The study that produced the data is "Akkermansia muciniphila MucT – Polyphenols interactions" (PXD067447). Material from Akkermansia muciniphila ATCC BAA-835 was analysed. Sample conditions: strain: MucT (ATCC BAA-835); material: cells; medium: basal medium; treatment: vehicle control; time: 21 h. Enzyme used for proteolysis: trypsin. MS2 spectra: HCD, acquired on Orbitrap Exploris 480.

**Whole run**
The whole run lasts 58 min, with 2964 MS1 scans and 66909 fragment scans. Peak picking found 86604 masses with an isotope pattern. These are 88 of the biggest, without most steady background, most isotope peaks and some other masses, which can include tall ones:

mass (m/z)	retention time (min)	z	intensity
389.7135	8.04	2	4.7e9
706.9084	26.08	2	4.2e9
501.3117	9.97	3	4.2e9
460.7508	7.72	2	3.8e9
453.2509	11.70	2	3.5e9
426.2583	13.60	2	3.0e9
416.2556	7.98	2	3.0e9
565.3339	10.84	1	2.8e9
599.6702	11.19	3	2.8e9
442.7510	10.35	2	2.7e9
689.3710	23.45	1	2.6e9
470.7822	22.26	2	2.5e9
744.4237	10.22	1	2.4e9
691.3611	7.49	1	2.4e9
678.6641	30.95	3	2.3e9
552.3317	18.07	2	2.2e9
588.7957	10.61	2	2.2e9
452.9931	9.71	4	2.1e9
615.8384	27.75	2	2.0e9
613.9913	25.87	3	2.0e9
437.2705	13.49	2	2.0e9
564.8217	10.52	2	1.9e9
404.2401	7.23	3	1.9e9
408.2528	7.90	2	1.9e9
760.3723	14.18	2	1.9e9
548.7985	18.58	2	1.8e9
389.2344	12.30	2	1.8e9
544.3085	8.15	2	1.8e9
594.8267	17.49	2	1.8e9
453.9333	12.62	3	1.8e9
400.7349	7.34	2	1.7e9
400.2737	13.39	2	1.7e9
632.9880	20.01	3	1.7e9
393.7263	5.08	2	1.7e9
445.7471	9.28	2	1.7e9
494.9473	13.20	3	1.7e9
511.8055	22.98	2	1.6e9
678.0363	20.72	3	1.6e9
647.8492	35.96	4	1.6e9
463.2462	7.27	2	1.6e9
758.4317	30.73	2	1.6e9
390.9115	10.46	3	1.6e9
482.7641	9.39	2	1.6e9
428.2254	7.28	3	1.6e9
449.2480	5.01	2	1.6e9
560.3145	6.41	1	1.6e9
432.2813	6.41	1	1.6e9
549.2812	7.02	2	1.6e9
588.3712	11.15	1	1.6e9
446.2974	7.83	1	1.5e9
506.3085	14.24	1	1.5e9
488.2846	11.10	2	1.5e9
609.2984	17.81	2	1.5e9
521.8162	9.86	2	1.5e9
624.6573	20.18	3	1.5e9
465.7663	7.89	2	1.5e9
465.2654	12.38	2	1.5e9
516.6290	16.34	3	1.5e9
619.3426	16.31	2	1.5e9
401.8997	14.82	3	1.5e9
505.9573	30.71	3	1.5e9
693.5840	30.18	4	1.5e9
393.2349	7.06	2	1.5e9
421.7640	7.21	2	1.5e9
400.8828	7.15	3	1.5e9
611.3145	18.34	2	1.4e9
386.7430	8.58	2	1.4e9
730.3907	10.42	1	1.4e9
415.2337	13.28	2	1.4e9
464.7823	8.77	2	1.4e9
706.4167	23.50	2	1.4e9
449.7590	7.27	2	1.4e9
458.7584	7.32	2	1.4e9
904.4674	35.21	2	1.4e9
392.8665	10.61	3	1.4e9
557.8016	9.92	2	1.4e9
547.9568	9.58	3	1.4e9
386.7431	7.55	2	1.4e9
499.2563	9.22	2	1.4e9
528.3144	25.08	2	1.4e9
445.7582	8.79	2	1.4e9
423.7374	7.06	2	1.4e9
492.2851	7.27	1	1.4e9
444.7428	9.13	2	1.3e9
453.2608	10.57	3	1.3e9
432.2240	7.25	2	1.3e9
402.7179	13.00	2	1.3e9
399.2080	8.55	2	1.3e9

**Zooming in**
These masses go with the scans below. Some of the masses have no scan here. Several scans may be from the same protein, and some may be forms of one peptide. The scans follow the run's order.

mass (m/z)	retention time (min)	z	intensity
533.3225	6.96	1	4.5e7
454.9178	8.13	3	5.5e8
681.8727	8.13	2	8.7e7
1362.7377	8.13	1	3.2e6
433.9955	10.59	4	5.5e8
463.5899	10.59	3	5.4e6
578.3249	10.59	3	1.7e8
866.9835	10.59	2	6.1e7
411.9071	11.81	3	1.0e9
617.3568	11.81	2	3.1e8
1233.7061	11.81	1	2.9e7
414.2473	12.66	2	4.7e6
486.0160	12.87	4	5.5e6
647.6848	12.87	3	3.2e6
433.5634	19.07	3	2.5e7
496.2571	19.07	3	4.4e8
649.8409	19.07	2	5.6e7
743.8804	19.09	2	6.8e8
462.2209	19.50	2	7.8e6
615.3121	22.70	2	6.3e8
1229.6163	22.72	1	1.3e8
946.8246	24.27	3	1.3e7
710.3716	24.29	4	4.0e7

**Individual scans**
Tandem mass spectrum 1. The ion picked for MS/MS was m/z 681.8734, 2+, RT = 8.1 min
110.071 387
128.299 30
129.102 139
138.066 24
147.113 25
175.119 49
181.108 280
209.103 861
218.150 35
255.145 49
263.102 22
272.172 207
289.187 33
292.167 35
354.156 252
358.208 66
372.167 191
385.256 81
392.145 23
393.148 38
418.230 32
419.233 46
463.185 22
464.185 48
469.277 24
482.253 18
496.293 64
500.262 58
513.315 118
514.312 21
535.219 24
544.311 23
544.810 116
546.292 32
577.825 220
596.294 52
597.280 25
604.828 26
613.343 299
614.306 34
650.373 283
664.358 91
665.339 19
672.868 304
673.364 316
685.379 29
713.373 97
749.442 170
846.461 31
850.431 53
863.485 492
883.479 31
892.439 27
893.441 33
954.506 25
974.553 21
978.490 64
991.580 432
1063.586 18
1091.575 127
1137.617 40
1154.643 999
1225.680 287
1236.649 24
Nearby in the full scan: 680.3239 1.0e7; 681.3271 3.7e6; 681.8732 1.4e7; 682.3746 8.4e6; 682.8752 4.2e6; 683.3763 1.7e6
Shortlist: {"HAYKNVHQIPR": 0.99}
Protein: Large ribosomal subunit protein uL5 (rplE, B2UQM3)
Annotation: 175.119 y1, 272.172 y2, 385.256 y3, 513.315 y4, 650.373 y5, 749.442 y6, 863.485 y7, 991.580 y8, 496.293 y8++, 1154.643 y9, 577.825 y9++, 1225.680 y10, 613.343 y10++, 209.103 b2, 372.167 b3, 500.262 b4, 614.306 b5, 713.373 b6, 850.431 b7, 978.490 b8, 1091.575 b9, 546.292 b9++, 255.145 y2-NH3, 846.461 y7-NH3, 974.553 y8-NH3, 1137.617 y9-NH3, 604.828 y10-NH3++, 354.156 b3-H2O, 482.253 b4-H2O, 596.294 b5-H2O, 597.280 b5-NH3, 181.108 a2, 685.379 a6, 1063.586 a9, 672.868 precursor-H2O++, 673.364 precursor-NH3++, 292.167 internal YK, 110.071 imm. H

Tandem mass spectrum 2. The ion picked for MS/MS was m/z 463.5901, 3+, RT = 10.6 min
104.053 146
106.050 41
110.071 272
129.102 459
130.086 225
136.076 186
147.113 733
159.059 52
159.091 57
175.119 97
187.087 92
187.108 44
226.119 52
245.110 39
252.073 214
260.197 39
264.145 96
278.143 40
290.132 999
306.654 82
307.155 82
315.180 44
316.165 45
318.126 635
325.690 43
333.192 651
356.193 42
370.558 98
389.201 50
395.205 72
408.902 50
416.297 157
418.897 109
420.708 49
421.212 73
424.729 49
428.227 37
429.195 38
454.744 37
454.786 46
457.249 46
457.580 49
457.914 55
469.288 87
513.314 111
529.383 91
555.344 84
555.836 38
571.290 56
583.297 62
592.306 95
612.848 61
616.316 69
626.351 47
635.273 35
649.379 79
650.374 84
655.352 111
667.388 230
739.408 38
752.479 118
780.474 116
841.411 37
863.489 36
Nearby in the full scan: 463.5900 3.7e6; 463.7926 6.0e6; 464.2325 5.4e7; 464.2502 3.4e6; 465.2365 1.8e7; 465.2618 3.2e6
Shortlist: unassigned

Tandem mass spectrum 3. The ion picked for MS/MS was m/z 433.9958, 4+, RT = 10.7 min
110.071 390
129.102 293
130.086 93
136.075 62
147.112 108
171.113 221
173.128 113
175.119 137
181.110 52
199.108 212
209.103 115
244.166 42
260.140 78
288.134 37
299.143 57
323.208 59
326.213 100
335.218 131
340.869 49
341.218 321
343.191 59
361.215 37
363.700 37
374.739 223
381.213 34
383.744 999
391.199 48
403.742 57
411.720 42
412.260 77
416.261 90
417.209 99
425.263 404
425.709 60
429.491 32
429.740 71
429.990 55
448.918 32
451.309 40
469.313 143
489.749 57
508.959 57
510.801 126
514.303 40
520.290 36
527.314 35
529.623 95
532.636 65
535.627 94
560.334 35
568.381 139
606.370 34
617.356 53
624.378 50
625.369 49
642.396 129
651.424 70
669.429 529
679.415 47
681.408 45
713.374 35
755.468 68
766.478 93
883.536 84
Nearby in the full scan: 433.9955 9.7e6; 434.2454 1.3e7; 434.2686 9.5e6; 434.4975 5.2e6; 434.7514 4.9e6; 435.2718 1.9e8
Relative to scan 1, this peptide measures about 370.22 Da heavier. Shared peaks include scan 1's b2 and b6. Shifted by that mass, divided by the ion's charge: scan 1's y2 to 642.396 (y5 here), y4 to 883.536 (y7 here), y8++ to 681.408 (y11++ here).
Shortlist: {"HAYKNVHQIPRLEK": 0.99}
Protein: Large ribosomal subunit protein uL5 (rplE, B2UQM3)
Annotation: 147.112 y1, 642.396 y5, 883.536 y7, 510.801 y8++, 340.869 y8+++, 560.334 y9++, 617.356 y10++, 681.408 y11++, 508.959 y12+++, 532.636 y13+++, 209.103 b2, 713.374 b6, 489.749 b8++, 448.918 b11+++, 529.623 b13+++, 129.102 y1-H2O, 130.086 y1-NH3, 624.378 y5-H2O, 625.369 y5-NH3, 299.143 b5-NH3++, 417.209 b7-NH3++, 181.110 a2, 429.491 precursor-H2O++++, 429.740 precursor-NH3++++, 110.071 imm. H, 136.075 imm. Y, 429.990 precursor-NH3++++ M+1

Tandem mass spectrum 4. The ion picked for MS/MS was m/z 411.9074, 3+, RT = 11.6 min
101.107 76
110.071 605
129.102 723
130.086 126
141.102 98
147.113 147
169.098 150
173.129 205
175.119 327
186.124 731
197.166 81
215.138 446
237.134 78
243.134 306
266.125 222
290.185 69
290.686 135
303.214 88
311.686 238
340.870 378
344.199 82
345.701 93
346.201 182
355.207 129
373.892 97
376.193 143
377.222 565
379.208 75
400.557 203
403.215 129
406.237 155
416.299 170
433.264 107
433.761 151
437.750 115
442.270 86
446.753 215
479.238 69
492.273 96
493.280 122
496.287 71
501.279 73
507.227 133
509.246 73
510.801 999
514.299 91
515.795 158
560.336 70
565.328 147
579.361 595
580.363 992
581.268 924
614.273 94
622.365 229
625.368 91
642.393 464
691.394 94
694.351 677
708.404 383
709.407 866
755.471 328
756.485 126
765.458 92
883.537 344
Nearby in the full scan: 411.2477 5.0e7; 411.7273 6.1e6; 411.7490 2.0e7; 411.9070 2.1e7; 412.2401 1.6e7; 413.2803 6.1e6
Against scan 3, this peptide measures about 499.25 Da lighter. Recurring here: scan 3's y1, y5, y7, y8++, y8+++ and y9++.
Shortlist: {"NVHQIPRLEK": 0.99}
Protein: Large ribosomal subunit protein uL5 (rplE, B2UQM3)
Annotation: 147.113 y1, 642.393 y5, 755.471 y6, 883.537 y7, 442.270 y7++, 510.801 y8++, 340.870 y8+++, 560.336 y9++, 373.892 y9+++, 479.238 b4, 129.102 y1-H2O, 130.086 y1-NH3, 625.368 y5-NH3, 433.264 y7-H2O++, 433.761 y7-NH3++, 186.124 a2, 406.237 precursor-NH3+++, 379.208 internal HQI, 496.287 internal PRLE, 101.107 imm. K, 110.071 imm. H

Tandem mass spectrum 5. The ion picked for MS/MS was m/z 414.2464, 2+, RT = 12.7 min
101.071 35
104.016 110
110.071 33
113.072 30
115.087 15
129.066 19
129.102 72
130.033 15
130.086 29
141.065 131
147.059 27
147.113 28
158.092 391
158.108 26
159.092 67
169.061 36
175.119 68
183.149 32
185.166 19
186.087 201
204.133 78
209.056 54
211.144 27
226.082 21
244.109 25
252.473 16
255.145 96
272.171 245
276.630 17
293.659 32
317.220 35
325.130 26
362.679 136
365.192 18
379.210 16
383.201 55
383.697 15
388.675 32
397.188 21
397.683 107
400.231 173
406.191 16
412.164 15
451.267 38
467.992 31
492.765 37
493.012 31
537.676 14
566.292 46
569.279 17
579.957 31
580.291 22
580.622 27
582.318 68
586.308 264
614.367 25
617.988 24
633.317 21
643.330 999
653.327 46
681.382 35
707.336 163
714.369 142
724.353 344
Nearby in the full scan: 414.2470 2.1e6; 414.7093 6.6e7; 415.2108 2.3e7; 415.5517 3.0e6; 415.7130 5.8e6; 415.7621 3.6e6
Shortlist: {"RPAWAVK": 0.75}
Protein: Peptidase M22 glycoprotease (Amuc_1571, B2ULK5), if the peptide is right
Annotation: 147.113 y1, 317.220 y3, 582.318 b5, 681.382 b6, 129.102 y1-H2O, 130.086 y1-NH3, 159.092 imm. W
Likely interfering peptide: NAGWQPR/2 at m/z 414.71, with 175.119 y1, 186.087 b2, 272.171 y2, 400.231 y3, 586.308 y4, 643.330 y5, 714.369 y6

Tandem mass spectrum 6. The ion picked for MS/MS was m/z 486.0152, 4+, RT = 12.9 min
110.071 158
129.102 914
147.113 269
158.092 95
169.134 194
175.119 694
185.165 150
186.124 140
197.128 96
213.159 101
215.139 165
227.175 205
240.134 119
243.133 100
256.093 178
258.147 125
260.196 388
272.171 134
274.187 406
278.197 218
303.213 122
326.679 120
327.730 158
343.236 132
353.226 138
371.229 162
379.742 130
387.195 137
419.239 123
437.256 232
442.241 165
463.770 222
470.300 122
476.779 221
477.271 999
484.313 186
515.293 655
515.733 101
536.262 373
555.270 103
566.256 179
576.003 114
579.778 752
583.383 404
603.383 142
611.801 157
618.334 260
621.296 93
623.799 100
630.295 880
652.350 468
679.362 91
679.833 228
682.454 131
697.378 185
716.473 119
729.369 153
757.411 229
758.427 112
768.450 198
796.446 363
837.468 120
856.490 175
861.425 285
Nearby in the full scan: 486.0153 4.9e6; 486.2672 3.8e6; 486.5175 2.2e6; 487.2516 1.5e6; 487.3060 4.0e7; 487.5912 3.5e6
Shortlist: {"LEKIVVTSCMGKHPDRK": 0.99}
Protein: Large ribosomal subunit protein uL5 (rplE, B2UQM3)
Annotation: 147.113 y1, 303.213 y2, 515.293 y4, 258.147 y4++, 652.350 y5, 326.679 y5++, 837.468 y7, 419.239 y7++, 536.262 y9++, 579.778 y10++, 630.295 y11++, 679.833 y12++, 729.369 y13++, 243.133 b2, 371.229 b3, 484.313 b4, 583.383 b5, 682.454 b6, 129.102 y1-H2O, 621.296 y11-H2O++, 215.139 a2, 343.236 a3, 470.300 internal EKIV, 110.071 imm. H

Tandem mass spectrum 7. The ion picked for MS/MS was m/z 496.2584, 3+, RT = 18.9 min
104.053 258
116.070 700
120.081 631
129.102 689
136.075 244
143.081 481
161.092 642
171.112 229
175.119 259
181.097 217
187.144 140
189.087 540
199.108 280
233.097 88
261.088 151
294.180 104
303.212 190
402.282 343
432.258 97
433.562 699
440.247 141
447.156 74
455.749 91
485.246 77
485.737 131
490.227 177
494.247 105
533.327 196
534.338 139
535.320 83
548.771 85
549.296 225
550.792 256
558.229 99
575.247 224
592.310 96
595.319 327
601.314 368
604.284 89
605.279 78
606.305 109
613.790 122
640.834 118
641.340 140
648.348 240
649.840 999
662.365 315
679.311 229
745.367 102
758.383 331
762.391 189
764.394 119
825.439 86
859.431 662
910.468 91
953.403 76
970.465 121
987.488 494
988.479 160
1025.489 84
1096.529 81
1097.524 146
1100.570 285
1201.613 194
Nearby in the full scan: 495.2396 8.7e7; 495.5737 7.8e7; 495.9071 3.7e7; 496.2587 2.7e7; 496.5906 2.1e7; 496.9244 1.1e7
Shortlist: {"STPTLQTYYREK": 0.99}
Protein: Large ribosomal subunit protein uL5 (rplE, B2UQM3)
Annotation: 432.258 y3, 595.319 y4, 758.383 y5, 859.431 y6, 987.488 y7, 494.247 y7++, 1100.570 y8, 550.792 y8++, 1201.613 y9, 601.314 y9++, 649.840 y10++, 433.562 y10+++, 189.087 b2, 606.305 b10++, 129.102 y1-H2O, 970.465 y7-NH3, 485.246 y7-H2O++, 485.737 y7-NH3++, 592.310 y9-H2O++, 640.834 y10-H2O++, 161.092 a2, 440.247 internal PTLQ, 136.075 imm. Y, 641.340 y10-H2O++ M+1
Likely interfering peptide: KMEADFNDMVKR/3 at m/z 495.24, with 175.119 y1, 303.212 y2, 402.282 y3, 575.247 b5, 648.348 y5, 762.391 y6

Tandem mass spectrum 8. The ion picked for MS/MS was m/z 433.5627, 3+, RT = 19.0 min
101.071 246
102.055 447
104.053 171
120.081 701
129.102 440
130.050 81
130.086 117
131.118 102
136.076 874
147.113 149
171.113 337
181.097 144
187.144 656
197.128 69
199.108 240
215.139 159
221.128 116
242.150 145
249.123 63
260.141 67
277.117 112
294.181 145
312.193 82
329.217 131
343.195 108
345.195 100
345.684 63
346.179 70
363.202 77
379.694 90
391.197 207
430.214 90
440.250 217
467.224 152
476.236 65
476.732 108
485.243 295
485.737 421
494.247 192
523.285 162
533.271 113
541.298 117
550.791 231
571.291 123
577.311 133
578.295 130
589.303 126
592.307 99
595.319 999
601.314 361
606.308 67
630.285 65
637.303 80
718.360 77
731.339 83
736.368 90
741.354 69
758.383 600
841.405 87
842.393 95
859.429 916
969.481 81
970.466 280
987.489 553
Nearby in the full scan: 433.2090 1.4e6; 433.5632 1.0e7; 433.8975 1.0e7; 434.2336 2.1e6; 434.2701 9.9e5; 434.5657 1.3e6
Relative to scan 7, this peptide measures about 188.09 Da lighter. The two peak together, so the shorter may have broken off the longer in the ion source. The peaks in common include scan 7's y4, y5, y6, y7, y7++, y8++ and y9++.
Shortlist: {"PTLQTYYREK": 0.99}
Protein: Large ribosomal subunit protein uL5 (rplE, B2UQM3)
Annotation: 147.113 y1, 595.319 y4, 758.383 y5, 379.694 y5++, 859.429 y6, 430.214 y6++, 987.489 y7, 494.247 y7++, 550.791 y8++, 601.314 y9++, 199.108 b2, 312.193 b3, 440.250 b4, 541.298 b5, 129.102 y1-H2O, 130.086 y1-NH3, 577.311 y4-H2O, 578.295 y4-NH3, 741.354 y5-NH3, 969.481 y7-H2O, 970.466 y7-NH3, 485.243 y7-H2O++, 485.737 y7-NH3++, 592.307 y9-H2O++, 181.097 b2-H2O, 294.181 b3-H2O, 523.285 b5-H2O, 171.113 a2, 187.144 internal TL-CO, 197.128 internal TL-H2O, 215.139 internal TL, 242.150 internal LQ, 343.195 internal TLQ, 101.071 imm. Q, 102.055 imm. E, 136.076 imm. Y

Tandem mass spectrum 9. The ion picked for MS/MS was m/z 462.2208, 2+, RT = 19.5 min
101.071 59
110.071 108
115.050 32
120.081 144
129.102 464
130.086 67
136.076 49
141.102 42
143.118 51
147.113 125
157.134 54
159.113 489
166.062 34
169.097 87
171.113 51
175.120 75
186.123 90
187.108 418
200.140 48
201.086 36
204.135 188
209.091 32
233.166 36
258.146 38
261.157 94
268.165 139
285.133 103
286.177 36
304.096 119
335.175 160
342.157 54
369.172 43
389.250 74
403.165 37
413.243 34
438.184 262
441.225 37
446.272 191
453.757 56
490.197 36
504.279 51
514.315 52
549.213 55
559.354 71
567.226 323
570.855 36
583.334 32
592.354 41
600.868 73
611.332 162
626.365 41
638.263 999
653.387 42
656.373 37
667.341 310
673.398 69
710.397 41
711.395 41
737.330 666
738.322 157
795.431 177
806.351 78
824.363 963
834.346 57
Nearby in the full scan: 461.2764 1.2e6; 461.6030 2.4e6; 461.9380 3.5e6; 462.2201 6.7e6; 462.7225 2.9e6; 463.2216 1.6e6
Shortlist: {"VSVAECMGK": 0.99}
Protein: Peptidase M22 glycoprotease (Amuc_1571, B2ULK5)
Annotation: 147.113 y1, 204.135 y2, 335.175 y3, 438.184 y4, 567.226 y5, 638.263 y6, 737.330 y7, 369.172 y7++, 824.363 y8, 187.108 b2, 286.177 b3, 129.102 y1-H2O, 130.086 y1-NH3, 186.123 y2-H2O, 549.213 y5-H2O, 806.351 y8-H2O, 169.097 b2-H2O, 268.165 b3-H2O, 159.113 a2, 143.118 internal VA-CO, 171.113 internal VA, 201.086 internal AE, 258.146 internal SVA, 304.096 internal AEC, 403.165 internal VAEC

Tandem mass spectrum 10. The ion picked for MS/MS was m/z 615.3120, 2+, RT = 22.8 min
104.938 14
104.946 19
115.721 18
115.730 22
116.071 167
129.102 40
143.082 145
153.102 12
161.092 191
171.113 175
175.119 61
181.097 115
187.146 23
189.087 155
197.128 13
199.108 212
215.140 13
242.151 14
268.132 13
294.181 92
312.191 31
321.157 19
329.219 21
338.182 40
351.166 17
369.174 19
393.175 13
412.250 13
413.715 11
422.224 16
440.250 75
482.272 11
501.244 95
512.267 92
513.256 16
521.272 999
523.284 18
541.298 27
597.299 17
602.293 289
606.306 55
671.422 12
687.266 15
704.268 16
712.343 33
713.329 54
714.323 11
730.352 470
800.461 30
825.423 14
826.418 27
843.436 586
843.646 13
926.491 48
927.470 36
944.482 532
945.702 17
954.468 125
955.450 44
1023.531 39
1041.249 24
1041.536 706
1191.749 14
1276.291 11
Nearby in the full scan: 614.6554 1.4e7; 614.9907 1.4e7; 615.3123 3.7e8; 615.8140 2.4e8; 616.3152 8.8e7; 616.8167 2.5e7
Relative to scan 7, the neutral mass is about 257.14 Da lighter. Recurring here: scan 7's b2. Shifted by that mass: that scan's y3 to 175.119 (y1 here), y4 to 338.182 (y2 here), y5 to 501.244 (y3 here), y6 to 602.293 (y4 here), y7 to 730.352 (y5 here).
Shortlist: {"STPTLQTYYR": 0.99}
Protein: Large ribosomal subunit protein uL5 (rplE, B2UQM3)
Annotation: 175.119 y1, 338.182 y2, 501.244 y3, 602.293 y4, 730.352 y5, 843.436 y6, 422.224 y6++, 944.482 y7, 1041.536 y8, 521.272 y8++, 189.087 b2, 321.157 y2-NH3, 713.329 y5-NH3, 825.423 y6-H2O, 1023.531 y8-H2O, 512.267 y8-H2O++, 268.132 b3-H2O, 369.174 b4-H2O, 161.092 a2, 606.306 precursor-H2O++, 171.113 internal TP-CO, 181.097 internal TP-H2O, 187.146 internal TL-CO, 197.128 internal TL-H2O, 199.108 internal TP, 215.140 internal TL, 242.151 internal LQ, 294.181 internal PTL-H2O, 312.191 internal PTL, 393.175 internal QTY, 440.250 internal PTLQ, 541.298 internal PTLQT

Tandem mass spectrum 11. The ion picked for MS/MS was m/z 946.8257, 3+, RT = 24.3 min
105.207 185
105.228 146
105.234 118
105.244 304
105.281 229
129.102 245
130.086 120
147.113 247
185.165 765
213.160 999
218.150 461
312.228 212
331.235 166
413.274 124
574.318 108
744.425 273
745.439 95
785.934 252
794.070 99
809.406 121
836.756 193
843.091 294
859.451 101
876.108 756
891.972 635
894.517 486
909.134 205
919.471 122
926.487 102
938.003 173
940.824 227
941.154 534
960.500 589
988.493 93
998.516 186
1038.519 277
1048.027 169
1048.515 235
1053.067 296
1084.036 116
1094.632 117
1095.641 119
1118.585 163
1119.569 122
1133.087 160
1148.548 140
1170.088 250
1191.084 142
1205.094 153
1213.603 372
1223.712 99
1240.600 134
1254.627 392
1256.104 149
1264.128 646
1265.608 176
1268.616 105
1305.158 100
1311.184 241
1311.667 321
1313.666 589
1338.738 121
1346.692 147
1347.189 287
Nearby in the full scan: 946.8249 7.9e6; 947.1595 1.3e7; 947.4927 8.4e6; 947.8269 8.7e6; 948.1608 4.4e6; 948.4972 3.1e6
Shortlist: {"IVVTSCMGKHPDRKQAVEDAVNEIAK": 0.99}
Protein: Large ribosomal subunit protein uL5 (rplE, B2UQM3)
Annotation: 147.113 y1, 218.150 y2, 331.235 y3, 574.318 y5, 744.425 y7, 859.451 y8, 988.493 y9, 785.934 y14++, 891.972 y16++, 960.500 y17++, 1053.067 y19++, 1118.585 y20++, 1170.088 y21++, 1213.603 y22++, 1264.128 y23++, 843.091 y23+++, 1313.666 y24++, 876.108 y24+++, 909.134 y25+++, 213.160 b2, 312.228 b3, 413.274 b4, 919.471 b9, 1268.616 b12, 1048.027 b19++, 1133.087 b21++, 1254.627 b23++, 1311.184 b24++, 1346.692 b25++, 129.102 y1-H2O, 130.086 y1-NH3, 1205.094 y22-NH3++, 1305.158 y24-NH3++, 1038.519 b10-H2O, 185.165 a2, 940.824 precursor-H2O+++, 941.154 precursor-NH3+++, 1347.189 b25++ M+1

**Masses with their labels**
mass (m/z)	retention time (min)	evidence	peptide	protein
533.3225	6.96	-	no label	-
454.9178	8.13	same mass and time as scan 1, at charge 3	HAYKNVHQIPR	rplE
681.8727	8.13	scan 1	HAYKNVHQIPR	rplE
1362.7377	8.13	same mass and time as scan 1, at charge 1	HAYKNVHQIPR	rplE
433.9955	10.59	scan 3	HAYKNVHQIPRLEK	rplE
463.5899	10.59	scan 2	no label	-
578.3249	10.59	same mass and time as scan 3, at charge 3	HAYKNVHQIPRLEK	rplE
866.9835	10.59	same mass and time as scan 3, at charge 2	HAYKNVHQIPRLEK	rplE
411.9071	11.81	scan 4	NVHQIPRLEK	rplE
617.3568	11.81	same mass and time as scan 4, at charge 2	NVHQIPRLEK	rplE
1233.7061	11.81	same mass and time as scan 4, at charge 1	NVHQIPRLEK	rplE
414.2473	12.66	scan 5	RPAWAVK (uncertain)	Peptidase M22 glycoprotease (B2ULK5), if the peptide is right
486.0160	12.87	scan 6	LEKIVVTSCMGKHPDRK	rplE
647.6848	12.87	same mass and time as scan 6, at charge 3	LEKIVVTSCMGKHPDRK	rplE
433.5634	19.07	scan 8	PTLQTYYREK	rplE
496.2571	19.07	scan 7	STPTLQTYYREK	rplE
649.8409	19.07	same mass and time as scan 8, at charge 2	PTLQTYYREK	rplE
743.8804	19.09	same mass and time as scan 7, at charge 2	STPTLQTYYREK	rplE
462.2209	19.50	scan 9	VSVAECMGK	Peptidase M22 glycoprotease (B2ULK5)
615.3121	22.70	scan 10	STPTLQTYYR	rplE
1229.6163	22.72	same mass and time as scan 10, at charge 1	STPTLQTYYR	rplE
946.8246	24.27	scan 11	IVVTSCMGKHPDRKQAVEDAVNEIAK	rplE
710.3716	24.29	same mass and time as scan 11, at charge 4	IVVTSCMGKHPDRKQAVEDAVNEIAK	rplE

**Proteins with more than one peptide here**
- Scans 1, 3, 4, 6, 7, 8, 10 and 11: 8 peptides of Large ribosomal subunit protein uL5 (rplE, B2UQM3). These scans cover residues 2-13 and 22-61 of its 193 residues.